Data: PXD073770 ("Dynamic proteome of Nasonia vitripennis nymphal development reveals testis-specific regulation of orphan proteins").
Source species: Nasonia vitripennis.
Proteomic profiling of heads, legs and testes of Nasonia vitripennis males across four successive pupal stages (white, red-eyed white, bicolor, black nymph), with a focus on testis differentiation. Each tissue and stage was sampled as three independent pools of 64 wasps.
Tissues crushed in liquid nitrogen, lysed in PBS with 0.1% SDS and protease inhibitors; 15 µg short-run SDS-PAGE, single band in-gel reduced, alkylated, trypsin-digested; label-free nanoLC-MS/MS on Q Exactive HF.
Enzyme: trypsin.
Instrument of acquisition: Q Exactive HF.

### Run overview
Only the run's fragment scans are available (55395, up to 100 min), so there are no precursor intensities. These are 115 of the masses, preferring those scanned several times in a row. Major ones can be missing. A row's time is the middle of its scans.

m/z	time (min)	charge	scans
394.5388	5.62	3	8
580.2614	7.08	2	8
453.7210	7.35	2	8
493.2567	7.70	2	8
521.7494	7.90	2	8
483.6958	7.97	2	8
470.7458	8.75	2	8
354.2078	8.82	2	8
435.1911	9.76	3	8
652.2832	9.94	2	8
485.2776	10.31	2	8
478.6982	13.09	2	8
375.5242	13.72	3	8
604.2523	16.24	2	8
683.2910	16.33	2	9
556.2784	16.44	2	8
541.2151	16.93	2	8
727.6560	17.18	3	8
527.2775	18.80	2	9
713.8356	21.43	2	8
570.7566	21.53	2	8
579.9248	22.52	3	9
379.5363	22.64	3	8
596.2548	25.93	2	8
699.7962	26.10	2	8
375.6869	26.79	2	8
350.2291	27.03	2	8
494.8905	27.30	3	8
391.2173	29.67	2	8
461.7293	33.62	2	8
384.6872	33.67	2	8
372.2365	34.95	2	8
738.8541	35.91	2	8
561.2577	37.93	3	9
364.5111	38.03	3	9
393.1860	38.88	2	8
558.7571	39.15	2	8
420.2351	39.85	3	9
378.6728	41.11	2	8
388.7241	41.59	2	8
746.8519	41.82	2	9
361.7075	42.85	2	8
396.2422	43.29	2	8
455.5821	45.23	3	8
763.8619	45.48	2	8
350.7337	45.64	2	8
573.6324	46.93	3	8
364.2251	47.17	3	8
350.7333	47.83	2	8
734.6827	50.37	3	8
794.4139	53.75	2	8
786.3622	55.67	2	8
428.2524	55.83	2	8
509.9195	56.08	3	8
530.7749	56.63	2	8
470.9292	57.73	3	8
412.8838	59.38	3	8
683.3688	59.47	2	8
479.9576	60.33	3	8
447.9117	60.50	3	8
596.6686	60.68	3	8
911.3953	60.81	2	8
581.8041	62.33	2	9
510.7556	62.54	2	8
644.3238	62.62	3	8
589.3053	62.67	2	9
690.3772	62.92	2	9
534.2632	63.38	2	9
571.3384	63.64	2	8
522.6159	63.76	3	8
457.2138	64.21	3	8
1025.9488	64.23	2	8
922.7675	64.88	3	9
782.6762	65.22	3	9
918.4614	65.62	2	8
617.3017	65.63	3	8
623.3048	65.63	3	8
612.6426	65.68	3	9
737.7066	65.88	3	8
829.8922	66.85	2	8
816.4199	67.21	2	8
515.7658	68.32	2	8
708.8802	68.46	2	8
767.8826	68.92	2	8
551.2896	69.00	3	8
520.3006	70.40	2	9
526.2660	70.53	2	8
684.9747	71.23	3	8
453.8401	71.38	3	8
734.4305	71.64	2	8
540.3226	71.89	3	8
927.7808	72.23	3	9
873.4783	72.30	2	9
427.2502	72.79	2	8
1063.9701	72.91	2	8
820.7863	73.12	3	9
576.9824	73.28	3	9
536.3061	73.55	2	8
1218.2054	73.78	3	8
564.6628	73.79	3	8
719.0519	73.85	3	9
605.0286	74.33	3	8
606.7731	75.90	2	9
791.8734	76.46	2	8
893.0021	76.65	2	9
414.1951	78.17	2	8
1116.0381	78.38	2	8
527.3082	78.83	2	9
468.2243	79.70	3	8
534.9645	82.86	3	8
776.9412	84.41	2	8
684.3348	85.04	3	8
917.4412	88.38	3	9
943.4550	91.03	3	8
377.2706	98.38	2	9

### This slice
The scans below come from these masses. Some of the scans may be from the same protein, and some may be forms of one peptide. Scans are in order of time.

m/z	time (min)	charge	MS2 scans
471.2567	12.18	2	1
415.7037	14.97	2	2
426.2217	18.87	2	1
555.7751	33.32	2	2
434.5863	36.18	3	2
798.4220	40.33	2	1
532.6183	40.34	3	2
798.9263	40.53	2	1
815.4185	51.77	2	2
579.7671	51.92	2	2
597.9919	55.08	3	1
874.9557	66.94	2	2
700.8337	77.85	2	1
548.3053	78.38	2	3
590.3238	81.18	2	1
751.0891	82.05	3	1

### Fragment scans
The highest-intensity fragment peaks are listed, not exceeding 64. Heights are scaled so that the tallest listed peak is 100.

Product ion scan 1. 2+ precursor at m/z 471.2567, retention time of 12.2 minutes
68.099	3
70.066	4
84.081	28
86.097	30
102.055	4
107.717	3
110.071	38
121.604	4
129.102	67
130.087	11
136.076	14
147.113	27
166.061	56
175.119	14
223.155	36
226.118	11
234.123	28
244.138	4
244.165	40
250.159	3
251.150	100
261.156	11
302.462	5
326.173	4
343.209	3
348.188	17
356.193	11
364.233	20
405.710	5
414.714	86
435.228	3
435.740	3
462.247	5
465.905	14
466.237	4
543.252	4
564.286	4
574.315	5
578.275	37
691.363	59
Fragment matches: 84.08 imm. K-NH3, 86.10 imm. L/I, 102.06 imm. E, 110.07 imm. H, 129.10 y1-H2O, 130.09 y1-NH3, 147.11 y1, 223.16 a2, 251.15 b2, 261.16 y2, 348.19 y3, 364.23 b3, 405.71 y7-H2O++, 414.71 y7++, 462.25 parent-H2O++, 578.28 y5, 691.36 y6
Match: IHITESNK, probability 0.99
Protein: Uncharacterized protein (A0A7M7H5T0)

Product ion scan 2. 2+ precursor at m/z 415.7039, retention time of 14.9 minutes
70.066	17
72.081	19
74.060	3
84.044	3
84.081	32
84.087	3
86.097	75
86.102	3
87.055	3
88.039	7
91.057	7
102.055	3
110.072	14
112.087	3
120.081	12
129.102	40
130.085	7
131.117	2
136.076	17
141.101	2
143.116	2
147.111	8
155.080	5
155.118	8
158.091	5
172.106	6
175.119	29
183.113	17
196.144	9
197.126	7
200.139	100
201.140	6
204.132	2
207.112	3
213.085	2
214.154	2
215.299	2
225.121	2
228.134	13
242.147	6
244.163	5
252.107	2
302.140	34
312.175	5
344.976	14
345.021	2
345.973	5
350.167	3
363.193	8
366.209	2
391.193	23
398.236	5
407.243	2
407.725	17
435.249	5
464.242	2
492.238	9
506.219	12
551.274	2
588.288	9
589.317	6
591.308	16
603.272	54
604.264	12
Fragment matches: 70.07 imm. P, 84.04 imm. E-H2O, 86.10 imm. L/I, 87.06 a1, 88.04 imm. D, 102.06 imm. E, 112.09 imm. R-NH3, 158.09 y1-NH3, 175.12 y1, 200.14 a2, 201.14 a2 isotope, 213.09 int(PD), 228.13 b2, 302.14 y5++, 350.17 y6-NH3++, 391.19 y3, 506.22 y4, 603.27 y5
Match: NLPDSER, probability 0.95
Protein: Uncharacterized protein (A0A7M7H5T0)

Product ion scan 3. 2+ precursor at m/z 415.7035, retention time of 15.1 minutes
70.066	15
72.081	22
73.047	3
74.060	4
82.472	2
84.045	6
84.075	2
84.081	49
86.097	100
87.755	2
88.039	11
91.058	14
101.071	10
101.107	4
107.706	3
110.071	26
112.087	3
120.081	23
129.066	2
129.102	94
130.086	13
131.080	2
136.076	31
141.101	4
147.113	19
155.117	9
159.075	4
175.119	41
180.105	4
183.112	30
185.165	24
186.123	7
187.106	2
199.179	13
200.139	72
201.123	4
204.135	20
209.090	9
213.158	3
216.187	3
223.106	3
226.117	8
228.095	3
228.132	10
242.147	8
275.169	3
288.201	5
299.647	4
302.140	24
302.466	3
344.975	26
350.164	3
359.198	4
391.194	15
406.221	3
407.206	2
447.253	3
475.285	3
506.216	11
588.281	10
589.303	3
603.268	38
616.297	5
Same precursor as scan 2 and at about the same time. The peaks in common include scan 2's b2, y1, y3, y4, y5 and y5++.
Fragment matches: 70.07 imm. P, 84.05 imm. E-H2O, 86.10 imm. L/I, 88.04 imm. D, 112.09 imm. R-NH3, 175.12 y1, 200.14 a2, 228.13 b2, 302.14 y5++, 350.16 y6-NH3++, 391.19 y3, 506.22 y4, 603.27 y5
Match: NLPDSER, probability 0.90
Protein: Uncharacterized protein (A0A7M7H5T0)

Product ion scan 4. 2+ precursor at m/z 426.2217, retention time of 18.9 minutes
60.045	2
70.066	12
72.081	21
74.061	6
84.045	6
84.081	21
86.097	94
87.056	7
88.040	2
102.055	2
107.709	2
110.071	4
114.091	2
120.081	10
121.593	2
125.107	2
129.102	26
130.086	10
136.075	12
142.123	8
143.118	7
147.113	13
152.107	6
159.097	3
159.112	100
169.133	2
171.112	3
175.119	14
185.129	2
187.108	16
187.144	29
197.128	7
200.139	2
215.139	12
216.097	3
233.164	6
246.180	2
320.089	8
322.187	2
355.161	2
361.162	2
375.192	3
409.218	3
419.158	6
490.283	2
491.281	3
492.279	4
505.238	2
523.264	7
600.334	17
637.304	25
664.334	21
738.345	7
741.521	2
Fragment matches: 60.05 imm. S, 74.06 imm. T, 86.10 imm. L/I, 87.06 imm. N, 120.08 imm. F, 175.12 y1, 187.14 a2, 197.13 b2-H2O, 215.14 b2, 322.19 y2, 361.16 y6-NH3++, 409.22 y3, 523.26 y4, 637.30 y5, 738.35 y6
Match: LTNNSFR, probability 0.99
Protein: Uncharacterized protein (A0A7M7H5T0)

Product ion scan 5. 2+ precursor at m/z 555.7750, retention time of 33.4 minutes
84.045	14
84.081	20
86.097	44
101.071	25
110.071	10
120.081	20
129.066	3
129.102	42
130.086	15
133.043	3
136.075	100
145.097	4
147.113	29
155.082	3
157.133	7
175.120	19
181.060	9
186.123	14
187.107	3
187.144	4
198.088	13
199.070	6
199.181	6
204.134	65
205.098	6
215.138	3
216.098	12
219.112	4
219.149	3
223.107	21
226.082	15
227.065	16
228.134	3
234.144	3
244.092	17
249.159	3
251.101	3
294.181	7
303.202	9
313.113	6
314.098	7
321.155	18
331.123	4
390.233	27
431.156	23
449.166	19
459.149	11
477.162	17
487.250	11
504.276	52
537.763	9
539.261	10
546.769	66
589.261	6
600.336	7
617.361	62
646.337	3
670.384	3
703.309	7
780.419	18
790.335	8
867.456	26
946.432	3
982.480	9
Fragment matches: 84.05 imm. Q-NH3, 84.08 imm. K-NH3, 86.10 imm. L/I, 101.07 a1, 129.10 y1-H2O, 130.09 y1-NH3, 136.08 imm. Y, 147.11 y1, 186.12 y2-H2O, 187.11 y2-NH3, 204.13 y2, 216.10 a2, 223.11 int(SY-CO), 226.08 b2-H2O, 227.07 b2-NH3, 228.13 int(LN), 244.09 b2, 251.10 int(SY), 303.20 y3, 313.11 b3-H2O, 314.10 b3-NH3, 331.12 b3, 390.23 y4, 477.16 b4-NH3, 487.25 y5-NH3, 504.28 y5, 546.77 parent-H2O++, 589.26 b5-H2O, 600.34 y6-NH3, 617.36 y6, 703.31 b6-H2O, 780.42 y7, 790.34 b7-H2O, 867.46 y8, 946.43 b9-H2O, 982.48 y9
Match: QDSYLNSVGK, probability 0.99
Protein: Uncharacterized protein (A0A7M7H5T0)

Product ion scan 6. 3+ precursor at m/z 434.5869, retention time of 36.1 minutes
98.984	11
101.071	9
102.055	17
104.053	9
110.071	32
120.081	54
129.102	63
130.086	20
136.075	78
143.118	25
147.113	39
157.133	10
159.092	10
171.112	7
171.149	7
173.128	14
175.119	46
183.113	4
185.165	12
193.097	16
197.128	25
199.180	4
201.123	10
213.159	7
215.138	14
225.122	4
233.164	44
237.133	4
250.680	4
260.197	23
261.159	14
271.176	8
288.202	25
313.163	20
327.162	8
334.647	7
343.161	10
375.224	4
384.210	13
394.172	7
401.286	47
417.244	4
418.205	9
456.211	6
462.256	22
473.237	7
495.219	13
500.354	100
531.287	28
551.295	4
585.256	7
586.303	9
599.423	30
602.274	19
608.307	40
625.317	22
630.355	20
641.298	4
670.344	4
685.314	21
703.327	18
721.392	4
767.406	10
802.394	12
Fragment matches: 102.06 imm. E, 175.12 y1, 250.68 y4++, 271.18 y2-NH3, 288.20 y2, 343.16 b6-H2O++, 401.29 y3, 456.21 b4-NH3, 473.24 b4, 500.35 y4, 585.26 b5-NH3, 599.42 y5, 602.27 b5, 685.31 b6-H2O, 703.33 b6, 802.39 b7
Match: KTENETVVLLR, probability 0.99
Protein: Uncharacterized protein (A0A7M7H5T0)

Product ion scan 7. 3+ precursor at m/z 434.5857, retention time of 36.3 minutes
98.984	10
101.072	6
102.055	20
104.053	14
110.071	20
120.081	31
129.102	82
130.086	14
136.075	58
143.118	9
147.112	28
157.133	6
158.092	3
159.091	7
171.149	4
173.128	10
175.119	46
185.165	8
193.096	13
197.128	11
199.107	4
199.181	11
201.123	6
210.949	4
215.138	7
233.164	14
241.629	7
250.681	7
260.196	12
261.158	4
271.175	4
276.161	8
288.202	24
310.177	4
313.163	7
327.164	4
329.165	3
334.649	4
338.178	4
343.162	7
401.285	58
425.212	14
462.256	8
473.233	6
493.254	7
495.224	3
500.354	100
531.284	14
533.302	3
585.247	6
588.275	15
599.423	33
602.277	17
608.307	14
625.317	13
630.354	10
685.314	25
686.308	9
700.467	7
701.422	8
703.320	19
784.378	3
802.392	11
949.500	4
Same precursor as scan 6 and at about the same time. The peaks in common include scan 6's b6, b7, y1, y2, y3, y4, y4++ and y5.
Fragment matches: 102.06 imm. E, 158.09 y1-NH3, 173.13 int(TV-CO), 175.12 y1, 201.12 int(TV), 250.68 y4++, 271.18 y2-NH3, 288.20 y2, 343.16 b6-H2O++, 401.29 y3, 473.23 b4, 500.35 y4, 585.25 b5-NH3, 599.42 y5, 602.28 b5, 685.31 b6-H2O, 700.47 y6, 703.32 b6, 784.38 b7-H2O, 802.39 b7
Match: KTENETVVLLR, probability 0.99
Protein: Uncharacterized protein (A0A7M7H5T0)

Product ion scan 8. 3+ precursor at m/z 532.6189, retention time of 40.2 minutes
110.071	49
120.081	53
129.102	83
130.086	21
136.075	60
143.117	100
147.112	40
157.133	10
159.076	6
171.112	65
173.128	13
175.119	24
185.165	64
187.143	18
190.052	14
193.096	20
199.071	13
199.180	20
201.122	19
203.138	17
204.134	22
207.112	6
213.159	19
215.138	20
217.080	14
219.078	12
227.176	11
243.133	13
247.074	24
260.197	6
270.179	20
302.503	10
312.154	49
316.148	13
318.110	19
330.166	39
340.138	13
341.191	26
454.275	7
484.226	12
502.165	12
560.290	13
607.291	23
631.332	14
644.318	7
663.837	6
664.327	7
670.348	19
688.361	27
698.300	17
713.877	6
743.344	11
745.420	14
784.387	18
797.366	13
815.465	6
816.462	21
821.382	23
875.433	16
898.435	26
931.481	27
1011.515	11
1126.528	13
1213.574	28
Fragment matches: 110.07 imm. H, 129.10 y1-H2O, 130.09 y1-NH3, 143.12 a2, 147.11 y1, 171.11 b2, 204.13 y2, 270.18 b3, 312.15 int(SEI-H2O), 316.15 int(ISD), 330.17 int(SEI), 341.19 y3, 454.28 y4, 607.29 y11++, 663.84 y12++, 670.35 y6, 784.39 y7, 898.44 y8, 1011.52 y9, 1213.57 y11
Match: AVVISDLNNSEIHGK, probability 0.99
Protein: Uncharacterized protein (A0A7M7H5T0)

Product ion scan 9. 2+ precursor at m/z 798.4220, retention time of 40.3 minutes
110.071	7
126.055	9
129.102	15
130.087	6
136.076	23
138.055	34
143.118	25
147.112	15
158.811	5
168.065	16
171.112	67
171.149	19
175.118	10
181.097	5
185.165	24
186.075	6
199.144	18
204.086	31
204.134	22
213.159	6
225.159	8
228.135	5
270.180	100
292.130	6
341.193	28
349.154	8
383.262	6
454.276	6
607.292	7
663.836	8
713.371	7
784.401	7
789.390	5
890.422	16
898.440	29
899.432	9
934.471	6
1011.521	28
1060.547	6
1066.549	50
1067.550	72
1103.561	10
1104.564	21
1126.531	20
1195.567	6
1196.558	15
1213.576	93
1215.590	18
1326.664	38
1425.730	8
The same neutral mass as scan 8, at another charge and at about the same time. The peaks in common include that scan's y3, y4, y7, y8, y9, y11, y11++ and y12++.
Fragment matches: 110.07 imm. H, 129.10 y1-H2O, 130.09 y1-NH3, 143.12 a2, 147.11 y1, 171.11 b2, 171.15 int(VV-CO), 185.17 int(VI-CO), 199.14 int(VV), 204.13 y2, 213.16 int(VI), 228.14 int(LN), 270.18 b3, 341.19 y3, 383.26 b4, 454.28 y4, 607.29 y11++, 663.84 y12++, 713.37 y13++, 784.40 y7, 898.44 y8, 1011.52 y9, 1195.57 y11-H2O, 1196.56 y11-NH3, 1213.58 y11, 1326.66 y12, 1425.73 y13
Match: AVVISDLNNSEIHGK, probability 0.99
Protein: Uncharacterized protein (A0A7M7H5T0)

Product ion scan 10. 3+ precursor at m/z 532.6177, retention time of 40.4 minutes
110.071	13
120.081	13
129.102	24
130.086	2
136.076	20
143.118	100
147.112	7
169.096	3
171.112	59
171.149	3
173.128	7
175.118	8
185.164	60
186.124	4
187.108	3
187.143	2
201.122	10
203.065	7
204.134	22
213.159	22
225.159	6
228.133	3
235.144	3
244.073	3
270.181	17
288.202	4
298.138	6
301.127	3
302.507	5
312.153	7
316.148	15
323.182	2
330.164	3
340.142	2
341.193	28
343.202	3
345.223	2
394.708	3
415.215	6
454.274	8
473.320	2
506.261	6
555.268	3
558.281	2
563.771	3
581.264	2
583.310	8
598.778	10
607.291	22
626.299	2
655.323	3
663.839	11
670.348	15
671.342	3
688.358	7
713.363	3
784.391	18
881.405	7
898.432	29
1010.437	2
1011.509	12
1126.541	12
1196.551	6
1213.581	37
Same neutral mass as scan 9, in a different charge state and at about the same time. The peaks in common include scan 9's y4, y7, y8, y9, y11, y11++, y12++ and y13++.
Fragment matches: 110.07 imm. H, 129.10 y1-H2O, 130.09 y1-NH3, 143.12 a2, 147.11 y1, 171.11 b2, 173.13 int(IS-CO), 185.16 int(VI-CO), 186.12 y2-H2O, 187.11 y2-NH3, 201.12 int(IS), 203.07 int(SD), 204.13 y2, 213.16 int(VI), 228.13 int(LN), 270.18 b3, 298.14 int(ISD-H2O), 312.15 int(SEI-H2O), 316.15 int(ISD), 323.18 y3-H2O, 330.16 int(SEI), 341.19 y3, 415.22 int(VISD), 454.27 y4, 506.26 y9++, 555.27 y10-NH3++, 563.77 y10++, 583.31 y5, 598.78 y11-NH3++, 607.29 y11++, 655.32 y12-NH3++, 663.84 y12++, 670.35 y6, 713.36 y13++, 784.39 y7, 881.41 y8-NH3, 898.43 y8, 1011.51 y9, 1126.54 y10, 1196.55 y11-NH3, 1213.58 y11
Match: AVVISDLNNSEIHGK, probability 0.99
Protein: Uncharacterized protein (A0A7M7H5T0)

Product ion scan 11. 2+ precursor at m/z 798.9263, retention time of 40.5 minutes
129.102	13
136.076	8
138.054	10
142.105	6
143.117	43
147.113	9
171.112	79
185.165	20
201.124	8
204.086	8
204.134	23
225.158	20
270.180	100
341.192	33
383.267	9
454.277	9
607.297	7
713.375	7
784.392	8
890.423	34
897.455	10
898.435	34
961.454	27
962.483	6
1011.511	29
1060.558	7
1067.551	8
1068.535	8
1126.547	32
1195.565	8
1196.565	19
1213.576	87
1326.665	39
Fragment matches: 129.10 y1-H2O, 143.12 a2, 147.11 y1, 171.11 b2, 201.12 int(IS), 204.13 y2, 270.18 b3, 341.19 y3, 383.27 b4, 454.28 y4, 607.30 y11++, 713.38 y13++, 784.39 y7, 898.44 y8, 1011.51 y9, 1126.55 y10, 1195.57 y11-H2O, 1196.57 y11-H2O isotope, 1213.58 y11, 1326.67 y12
Match: AVVISDLNNSEIHGK with an M+1 precursor, probability 0.99
Protein: Uncharacterized protein (A0A7M7H5T0)

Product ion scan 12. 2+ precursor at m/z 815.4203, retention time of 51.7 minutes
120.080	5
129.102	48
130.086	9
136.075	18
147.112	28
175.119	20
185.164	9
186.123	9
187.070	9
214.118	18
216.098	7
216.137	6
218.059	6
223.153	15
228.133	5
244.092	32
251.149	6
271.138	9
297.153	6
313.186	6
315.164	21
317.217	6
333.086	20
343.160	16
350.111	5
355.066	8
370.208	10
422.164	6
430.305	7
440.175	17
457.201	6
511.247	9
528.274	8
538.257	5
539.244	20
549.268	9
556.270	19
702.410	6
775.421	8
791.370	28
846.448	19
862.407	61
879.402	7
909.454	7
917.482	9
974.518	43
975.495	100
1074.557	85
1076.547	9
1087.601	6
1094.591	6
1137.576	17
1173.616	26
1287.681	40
Fragment matches: 129.10 y1-H2O, 130.09 y1-NH3, 147.11 y1, 186.12 int(VN-CO), 187.07 b2, 214.12 int(VN), 216.10 a3, 244.09 b3, 271.14 int(GVN), 313.19 int(VNV), 315.16 a4, 343.16 b4, 370.21 int(GVNV), 440.18 b5-NH3, 457.20 b5, 528.27 a6, 538.26 b6-H2O, 539.24 b6-NH3, 549.27 y4, 556.27 b6, 791.37 y6, 862.41 y7, 975.50 y8, 1074.56 y9, 1173.62 y10
Match: GEGVNVVIANQC(+57.02)EIK, probability 0.99
Protein: Uncharacterized protein (A0A7M7H5T0)

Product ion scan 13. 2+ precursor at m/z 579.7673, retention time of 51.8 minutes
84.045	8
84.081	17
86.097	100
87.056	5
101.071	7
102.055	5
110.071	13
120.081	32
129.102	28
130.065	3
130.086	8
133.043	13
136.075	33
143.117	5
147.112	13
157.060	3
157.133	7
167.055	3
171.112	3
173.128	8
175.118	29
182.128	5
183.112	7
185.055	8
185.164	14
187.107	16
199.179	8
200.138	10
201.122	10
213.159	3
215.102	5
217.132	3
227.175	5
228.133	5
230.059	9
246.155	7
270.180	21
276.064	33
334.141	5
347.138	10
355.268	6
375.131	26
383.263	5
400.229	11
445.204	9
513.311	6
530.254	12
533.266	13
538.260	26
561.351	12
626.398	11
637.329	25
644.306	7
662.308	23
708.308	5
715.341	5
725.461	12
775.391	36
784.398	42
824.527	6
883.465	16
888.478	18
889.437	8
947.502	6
Fragment matches: 84.05 imm. E-H2O, 102.06 imm. E, 120.08 imm. F, 133.04 a1, 136.08 imm. Y, 175.12 y1, 276.06 b2, 347.14 a3, 375.13 b3, 538.26 y4, 637.33 y5, 784.40 y6, 883.47 y7
Match: C(+57.02)DVFVAYER, probability 0.99
Protein: Uncharacterized protein (A0A7M7H5T0)
Likely co-fragmented peptide: VGIILETGEAR/2 at m/z 579.33, with 246.16 y2, 270.18 b3, 383.26 b4, 533.27 y5, 662.31 y6, 775.39 y7, 888.48 y8

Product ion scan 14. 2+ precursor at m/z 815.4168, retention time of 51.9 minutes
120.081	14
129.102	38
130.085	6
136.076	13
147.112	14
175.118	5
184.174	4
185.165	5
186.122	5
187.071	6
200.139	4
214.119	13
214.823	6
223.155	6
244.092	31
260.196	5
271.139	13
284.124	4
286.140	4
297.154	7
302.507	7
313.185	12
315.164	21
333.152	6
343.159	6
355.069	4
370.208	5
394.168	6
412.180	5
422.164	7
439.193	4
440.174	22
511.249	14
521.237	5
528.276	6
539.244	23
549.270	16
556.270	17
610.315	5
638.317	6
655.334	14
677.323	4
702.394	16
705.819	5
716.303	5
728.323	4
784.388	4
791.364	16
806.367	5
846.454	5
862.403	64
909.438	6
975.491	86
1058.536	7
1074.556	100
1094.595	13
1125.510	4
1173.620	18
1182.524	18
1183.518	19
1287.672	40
Same precursor as scan 12 and at about the same time. Shared peaks include scan 12's b6, y1, y4, y6, y7, y8, y9 and y10.
Fragment matches: 129.10 y1-H2O, 130.09 y1-NH3, 147.11 y1, 186.12 int(VN-CO), 187.07 b2, 214.12 int(VN), 244.09 b3, 260.20 y2, 271.14 int(GVN), 286.14 int(EGV), 313.19 int(VNV), 315.16 a4, 343.16 b4, 370.21 int(GVNV), 439.19 b5-H2O, 440.17 b5-NH3, 528.28 a6, 539.24 b6-NH3, 549.27 y4, 556.27 b6, 638.32 b7-NH3, 655.33 b7, 677.32 y5, 791.36 y6, 862.40 y7, 975.49 y8, 1074.56 y9, 1173.62 y10, 1287.67 y11
Match: GEGVNVVIANQC(+57.02)EIK, probability 0.99
Protein: Uncharacterized protein (A0A7M7H5T0)

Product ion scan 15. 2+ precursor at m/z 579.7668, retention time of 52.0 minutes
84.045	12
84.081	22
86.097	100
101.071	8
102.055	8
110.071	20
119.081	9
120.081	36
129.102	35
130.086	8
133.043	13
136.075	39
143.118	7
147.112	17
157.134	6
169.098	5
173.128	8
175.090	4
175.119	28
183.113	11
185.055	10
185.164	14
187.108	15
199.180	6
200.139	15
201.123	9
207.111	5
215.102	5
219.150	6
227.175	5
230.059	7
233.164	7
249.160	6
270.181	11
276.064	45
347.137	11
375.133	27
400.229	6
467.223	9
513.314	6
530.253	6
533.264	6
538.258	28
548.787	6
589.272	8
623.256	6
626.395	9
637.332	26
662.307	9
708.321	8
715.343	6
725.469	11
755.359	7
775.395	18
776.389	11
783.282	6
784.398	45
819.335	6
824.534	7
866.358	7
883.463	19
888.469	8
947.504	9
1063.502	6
The same precursor as scan 13 and at about the same time. Recurring here: scan 13's b2, b3, y1, y4, y5, y6 and y7.
Fragment matches: 84.05 imm. E-H2O, 102.06 imm. E, 120.08 imm. F, 133.04 a1, 136.08 imm. Y, 175.12 y1, 276.06 b2, 347.14 a3, 375.13 b3, 467.22 y3, 538.26 y4, 637.33 y5, 784.40 y6, 883.46 y7
Match: C(+57.02)DVFVAYER, probability 0.99
Protein: Uncharacterized protein (A0A7M7H5T0)
Likely co-fragmented peptide: VGIILETGEAR/2 at m/z 579.33, with 270.18 b3, 533.26 y5, 662.31 y6, 775.40 y7

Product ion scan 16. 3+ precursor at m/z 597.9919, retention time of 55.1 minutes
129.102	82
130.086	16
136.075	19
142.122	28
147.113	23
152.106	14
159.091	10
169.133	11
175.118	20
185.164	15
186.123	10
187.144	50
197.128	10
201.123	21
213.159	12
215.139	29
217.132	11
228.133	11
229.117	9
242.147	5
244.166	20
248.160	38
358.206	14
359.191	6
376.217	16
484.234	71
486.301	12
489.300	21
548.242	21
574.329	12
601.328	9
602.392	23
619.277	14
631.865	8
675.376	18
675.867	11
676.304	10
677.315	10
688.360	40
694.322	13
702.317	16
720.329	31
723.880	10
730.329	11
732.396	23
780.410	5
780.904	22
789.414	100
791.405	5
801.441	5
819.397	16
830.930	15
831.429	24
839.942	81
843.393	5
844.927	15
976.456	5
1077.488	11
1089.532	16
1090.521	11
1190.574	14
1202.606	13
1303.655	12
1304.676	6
Fragment matches: 129.10 y1-H2O, 130.09 y1-NH3, 147.11 y1, 187.14 a2, 197.13 b2-H2O, 215.14 b2, 242.15 int(LQ), 248.16 y2, 358.21 y3-H2O, 359.19 y3-NH3, 376.22 y3, 489.30 y4, 548.24 int(FRDE), 602.39 y5, 631.87 y10++, 675.38 y11++, 677.32 b6, 723.88 y12-NH3++, 732.40 y12++, 780.41 y13-H2O++, 780.90 y13-NH3++, 789.41 y13++, 830.93 y14-H2O++, 831.43 y14-NH3++, 839.94 y14++, 1077.49 b9, 1190.57 b10, 1303.66 b11
Match: LTNNSFRDEILLQTK, probability 0.99
Protein: Uncharacterized protein (A0A7M7H5T0)

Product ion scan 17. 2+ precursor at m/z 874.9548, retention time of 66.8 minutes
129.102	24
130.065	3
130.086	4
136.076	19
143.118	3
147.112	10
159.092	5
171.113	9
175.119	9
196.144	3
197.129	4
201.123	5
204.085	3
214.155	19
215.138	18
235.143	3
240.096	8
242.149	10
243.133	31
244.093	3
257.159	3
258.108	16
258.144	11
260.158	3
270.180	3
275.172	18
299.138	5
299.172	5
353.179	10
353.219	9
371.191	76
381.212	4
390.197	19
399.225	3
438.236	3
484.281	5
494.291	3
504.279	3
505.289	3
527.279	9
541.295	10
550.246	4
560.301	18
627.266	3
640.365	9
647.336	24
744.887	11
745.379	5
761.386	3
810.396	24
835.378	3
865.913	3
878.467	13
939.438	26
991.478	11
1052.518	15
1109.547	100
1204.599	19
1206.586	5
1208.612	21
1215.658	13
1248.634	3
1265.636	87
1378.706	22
Fragment matches: 129.10 y1-H2O, 130.09 y1-NH3, 136.08 imm. Y, 143.12 int(IG-CO), 147.11 y1, 171.11 int(IG), 214.16 int(QI-CO), 215.14 a2, 240.10 int(EQ-H2O), 242.15 int(QI), 243.13 b2, 244.09 int(DQ), 257.16 y2-H2O, 258.11 int(EQ), 258.14 y2-NH3, 270.18 int(IGV), 275.17 y2, 299.17 int(QIG), 353.18 b3-H2O, 371.19 b3, 390.20 y3, 399.23 int(VGLE), 484.28 b4, 541.30 b5, 560.30 y5, 640.37 b6, 647.34 y6, 744.89 y14-H2O++, 745.38 y14-NH3++, 810.40 y7, 939.44 y8, 1052.52 y9, 1109.55 y10, 1208.61 y11, 1265.64 y12, 1378.71 y13
Match: IEQIGVGLEYSGIDQK, probability 0.99
Protein: Uncharacterized protein (A0A7M7H5T0)

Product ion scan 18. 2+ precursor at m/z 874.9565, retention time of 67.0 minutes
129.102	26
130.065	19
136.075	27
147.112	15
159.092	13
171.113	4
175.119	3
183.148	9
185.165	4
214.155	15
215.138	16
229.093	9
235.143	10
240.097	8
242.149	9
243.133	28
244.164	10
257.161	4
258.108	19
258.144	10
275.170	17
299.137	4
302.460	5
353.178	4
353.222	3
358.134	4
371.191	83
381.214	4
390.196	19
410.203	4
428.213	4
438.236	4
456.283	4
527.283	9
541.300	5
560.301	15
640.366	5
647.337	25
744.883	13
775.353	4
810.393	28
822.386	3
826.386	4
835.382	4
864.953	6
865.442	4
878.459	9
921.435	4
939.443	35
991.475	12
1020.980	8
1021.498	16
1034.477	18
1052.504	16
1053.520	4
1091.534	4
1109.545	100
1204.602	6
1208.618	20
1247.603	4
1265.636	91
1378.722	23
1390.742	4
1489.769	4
Same precursor as scan 17 and at about the same time. The peaks in common include that scan's y5, y6, y7, y8, y10, y11, y12 and y13.
Fragment matches: 129.10 y1-H2O, 136.08 imm. Y, 147.11 y1, 171.11 int(IG), 214.16 int(QI-CO), 215.14 a2, 240.10 int(EQ-H2O), 242.15 int(QI), 243.13 b2, 257.16 y2-H2O, 258.11 int(EQ), 258.14 y2-NH3, 275.17 y2, 353.18 b3-H2O, 371.19 b3, 390.20 y3, 428.21 int(EQIG), 541.30 b5, 560.30 y5, 640.37 b6, 647.34 y6, 744.88 y14-H2O++, 810.39 y7, 921.44 y8-H2O, 939.44 y8, 1091.53 y10-H2O, 1109.55 y10, 1208.62 y11, 1265.64 y12, 1378.72 y13, 1489.77 y14-NH3
Match: IEQIGVGLEYSGIDQK, probability 0.99
Protein: Uncharacterized protein (A0A7M7H5T0)

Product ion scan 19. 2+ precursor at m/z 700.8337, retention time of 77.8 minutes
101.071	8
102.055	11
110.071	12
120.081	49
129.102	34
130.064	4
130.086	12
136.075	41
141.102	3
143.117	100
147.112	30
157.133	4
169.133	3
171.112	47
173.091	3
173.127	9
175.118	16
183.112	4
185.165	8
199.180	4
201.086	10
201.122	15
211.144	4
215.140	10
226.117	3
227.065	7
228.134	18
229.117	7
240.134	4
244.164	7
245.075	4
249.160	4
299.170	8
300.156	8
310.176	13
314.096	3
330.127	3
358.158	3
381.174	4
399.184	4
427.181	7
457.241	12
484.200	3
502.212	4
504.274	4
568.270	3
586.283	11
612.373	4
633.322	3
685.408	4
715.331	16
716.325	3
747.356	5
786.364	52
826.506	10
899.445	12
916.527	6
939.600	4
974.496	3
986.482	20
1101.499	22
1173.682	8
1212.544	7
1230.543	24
Fragment matches: 102.06 imm. E, 120.08 imm. F, 129.10 y1-H2O, 130.09 y1-NH3, 136.08 imm. Y, 143.12 a2, 147.11 y1, 171.11 b2, 173.09 int(AE-CO), 173.13 int(SI-CO), 183.11 int(SI-H2O), 201.09 int(AE), 201.12 int(SI), 227.07 int(ED-H2O), 245.08 int(ED), 300.16 b3, 310.18 y2, 330.13 int(AEE), 358.16 int(IED), 457.24 y3, 484.20 b5-H2O, 502.21 b5, 568.27 y4-H2O, 586.28 y4, 715.33 y5, 786.36 y6, 899.45 y7, 986.48 y8, 1101.50 y9, 1212.54 y10-H2O, 1230.54 y10
Match: GIEDSIAEEFYK, probability 0.99
Protein: Uncharacterized protein (A0A7M7H5T0)

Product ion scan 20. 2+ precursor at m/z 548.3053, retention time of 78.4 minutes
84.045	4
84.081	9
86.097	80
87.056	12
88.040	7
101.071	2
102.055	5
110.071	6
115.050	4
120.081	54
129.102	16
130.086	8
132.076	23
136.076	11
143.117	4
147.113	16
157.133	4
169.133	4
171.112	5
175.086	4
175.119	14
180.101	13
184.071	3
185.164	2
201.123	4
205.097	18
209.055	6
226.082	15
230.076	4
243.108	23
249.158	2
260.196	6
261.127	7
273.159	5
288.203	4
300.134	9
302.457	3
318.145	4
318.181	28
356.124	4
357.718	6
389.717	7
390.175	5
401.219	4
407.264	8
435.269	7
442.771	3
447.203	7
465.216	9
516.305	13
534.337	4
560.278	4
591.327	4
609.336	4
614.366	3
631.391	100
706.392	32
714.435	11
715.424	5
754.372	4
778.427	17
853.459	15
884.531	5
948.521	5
Fragment matches: 86.10 imm. L/I, 120.08 imm. F, 143.12 int(GL-CO), 171.11 int(GL), 175.12 y1, 205.10 b2, 261.13 int(LM(+15.99)), 288.20 y2, 318.15 int(GLM(+15.99)), 318.18 b3, 357.72 y6-CH4SO++, 389.72 y6++, 401.22 b4-CH4SO, 435.27 y3, 447.20 b4-H2O, 465.22 b4, 516.31 parent-CH4SO++, 534.34 y4, 614.37 y5-NH3, 631.39 y5, 778.43 y6, 884.53 y8-CH4SO
Match: FGLM(+15.99)PVFLR, probability 0.99
Protein: Uncharacterized protein (A0A7M7H5T0)

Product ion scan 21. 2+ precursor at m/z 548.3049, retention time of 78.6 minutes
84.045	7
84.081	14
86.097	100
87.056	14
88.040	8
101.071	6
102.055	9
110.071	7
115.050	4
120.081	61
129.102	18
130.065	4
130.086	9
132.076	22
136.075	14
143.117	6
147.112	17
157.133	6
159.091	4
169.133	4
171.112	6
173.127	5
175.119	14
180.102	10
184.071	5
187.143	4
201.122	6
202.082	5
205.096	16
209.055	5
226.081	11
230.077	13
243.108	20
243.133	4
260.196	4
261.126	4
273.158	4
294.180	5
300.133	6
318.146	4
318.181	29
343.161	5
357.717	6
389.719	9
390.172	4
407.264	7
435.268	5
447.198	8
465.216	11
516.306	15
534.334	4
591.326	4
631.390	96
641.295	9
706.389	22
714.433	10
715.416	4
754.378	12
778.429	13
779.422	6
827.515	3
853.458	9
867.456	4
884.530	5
Same precursor as scan 20 and at about the same time. Shared peaks include that scan's b3, b4, y1, y3, y4, y5, y6 and y6++.
Fragment matches: 86.10 imm. L/I, 120.08 imm. F, 143.12 int(GL-CO), 171.11 int(GL), 175.12 y1, 205.10 b2, 261.13 int(LM(+15.99)), 318.15 int(GLM(+15.99)), 318.18 b3, 357.72 y6-CH4SO++, 389.72 y6++, 435.27 y3, 447.20 b4-H2O, 465.22 b4, 516.31 parent-CH4SO++, 534.33 y4, 631.39 y5, 714.43 y6-CH4SO, 778.43 y6, 827.52 y7-CH4SO, 884.53 y8-CH4SO
Match: FGLM(+15.99)PVFLR, probability 0.99
Protein: Uncharacterized protein (A0A7M7H5T0)

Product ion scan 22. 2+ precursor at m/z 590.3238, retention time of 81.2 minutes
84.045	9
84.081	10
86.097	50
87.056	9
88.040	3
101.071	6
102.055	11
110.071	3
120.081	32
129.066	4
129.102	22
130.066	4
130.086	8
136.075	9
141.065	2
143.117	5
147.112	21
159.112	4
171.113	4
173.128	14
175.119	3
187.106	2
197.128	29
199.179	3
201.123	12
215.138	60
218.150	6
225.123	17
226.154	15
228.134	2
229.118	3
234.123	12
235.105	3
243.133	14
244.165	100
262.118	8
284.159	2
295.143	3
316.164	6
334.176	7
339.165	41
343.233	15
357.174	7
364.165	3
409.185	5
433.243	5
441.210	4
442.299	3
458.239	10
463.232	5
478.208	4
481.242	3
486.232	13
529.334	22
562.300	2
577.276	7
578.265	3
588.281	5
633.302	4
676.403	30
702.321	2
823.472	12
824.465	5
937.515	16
Fragment matches: 84.05 imm. E-H2O, 84.08 imm. K-NH3, 86.10 imm. L/I, 87.06 imm. N, 102.06 a1, 120.08 imm. F, 129.10 y1-H2O, 130.09 y1-NH3, 147.11 y1, 159.11 int(SV-CO), 187.11 int(SV), 197.13 int(VP), 215.14 a2, 225.12 b2-H2O, 226.15 y2-H2O, 228.13 int(LN), 234.12 int(NF-CO), 235.11 int(FS), 243.13 b2, 244.17 y2, 262.12 int(NF), 295.14 int(FF), 316.16 int(FSV-H2O), 334.18 int(FSV), 339.17 b3-H2O, 343.23 y3, 357.17 b3, 409.19 int(NFF), 433.24 int(FSVV), 442.30 y4, 481.24 int(FFSV), 486.23 b4-H2O, 529.33 y5, 633.30 b5-H2O, 676.40 y6, 823.47 y7, 937.52 y8
Match: ELNFFSVVPK, probability 0.99
Protein: Uncharacterized protein (A0A7M7H5T0)

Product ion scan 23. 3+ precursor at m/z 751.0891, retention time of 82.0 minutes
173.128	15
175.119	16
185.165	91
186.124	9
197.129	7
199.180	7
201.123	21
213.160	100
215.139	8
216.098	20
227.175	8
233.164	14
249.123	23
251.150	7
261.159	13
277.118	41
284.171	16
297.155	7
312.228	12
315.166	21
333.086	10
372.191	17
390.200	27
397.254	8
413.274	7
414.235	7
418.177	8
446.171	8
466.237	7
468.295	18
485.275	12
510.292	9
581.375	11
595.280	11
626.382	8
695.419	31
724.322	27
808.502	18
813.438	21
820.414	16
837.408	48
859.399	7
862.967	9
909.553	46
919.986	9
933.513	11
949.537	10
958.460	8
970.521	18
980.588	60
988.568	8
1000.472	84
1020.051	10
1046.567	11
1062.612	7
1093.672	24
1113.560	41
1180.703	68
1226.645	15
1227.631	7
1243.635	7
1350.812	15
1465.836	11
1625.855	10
Fragment matches: 173.13 int(VT-CO), 185.17 a2, 197.13 int(TI-H2O), 201.12 int(VT), 213.16 b2, 215.14 int(TI), 216.10 int(TN), 251.15 int(LH), 284.17 y2, 297.16 int(VTN-H2O), 312.23 b3, 315.17 int(VTN), 333.09 int(C(+57.02)DG), 397.25 y3, 413.27 b4, 414.24 int(VTNV), 446.17 int(C(+57.02)DGI), 468.30 y4, 510.29 b5-NH3, 581.38 y5, 626.38 b6, 695.42 y6, 808.50 y7, 813.44 y15++, 862.97 y16++, 909.55 y8, 919.99 y17++, 958.46 b9, 970.52 y18++, 980.59 y9, 1020.05 y19++, 1093.67 y10, 1180.70 y11, 1350.81 y13, 1465.84 y14, 1625.86 y15
Match: VLVTNVC(+57.02)DGISLATINLALHK, probability 0.99
Protein: Uncharacterized protein (A0A7M7H5T0)
Likely co-fragmented peptide: EFLLYLEEYQR/2 at m/z 751.88, with 175.12 y1, 277.12 b2, 390.20 b3, 466.24 y3, 595.28 y4, 724.32 y5, 837.41 y6, 1000.47 y7, 1113.56 y8, 1226.65 y9

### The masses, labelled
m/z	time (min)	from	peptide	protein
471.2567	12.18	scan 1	IHITESNK	Uncharacterized protein (A0A7M7H5T0)
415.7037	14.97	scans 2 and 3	NLPDSER	Uncharacterized protein (A0A7M7H5T0)
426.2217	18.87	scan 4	LTNNSFR	Uncharacterized protein (A0A7M7H5T0)
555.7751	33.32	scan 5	QDSYLNSVGK	Uncharacterized protein (A0A7M7H5T0)
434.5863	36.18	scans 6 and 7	KTENETVVLLR	Uncharacterized protein (A0A7M7H5T0)
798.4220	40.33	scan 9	AVVISDLNNSEIHGK	Uncharacterized protein (A0A7M7H5T0)
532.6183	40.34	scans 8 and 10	AVVISDLNNSEIHGK	Uncharacterized protein (A0A7M7H5T0)
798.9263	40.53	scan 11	AVVISDLNNSEIHGK with an M+1 precursor	Uncharacterized protein (A0A7M7H5T0)
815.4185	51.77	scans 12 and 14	GEGVNVVIANQC(+57.02)EIK	Uncharacterized protein (A0A7M7H5T0)
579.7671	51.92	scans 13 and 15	C(+57.02)DVFVAYER	Uncharacterized protein (A0A7M7H5T0)
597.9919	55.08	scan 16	LTNNSFRDEILLQTK	Uncharacterized protein (A0A7M7H5T0)
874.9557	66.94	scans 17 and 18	IEQIGVGLEYSGIDQK	Uncharacterized protein (A0A7M7H5T0)
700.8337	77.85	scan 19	GIEDSIAEEFYK	Uncharacterized protein (A0A7M7H5T0)
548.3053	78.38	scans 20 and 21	FGLM(+15.99)PVFLR	Uncharacterized protein (A0A7M7H5T0)
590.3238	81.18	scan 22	ELNFFSVVPK	Uncharacterized protein (A0A7M7H5T0)
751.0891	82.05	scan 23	VLVTNVC(+57.02)DGISLATINLALHK	Uncharacterized protein (A0A7M7H5T0)

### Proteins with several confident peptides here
- Scans 1, 2, 3, 4, 5, 6, 7, 8, 9, 10, 11, 12, 13, 14, 15, 16, 17, 18, 19, 20, 21, 22 and 23: 14 peptides of Uncharacterized protein (A0A7M7H5T0). These scans cover residues 1242-1271, 1282-1289, 1301-1307, 1349-1360, 1453-1468, 1530-1550, 1552-1560, 1582-1611, 1626-1640 and 1649-1658 of its 2005 residues.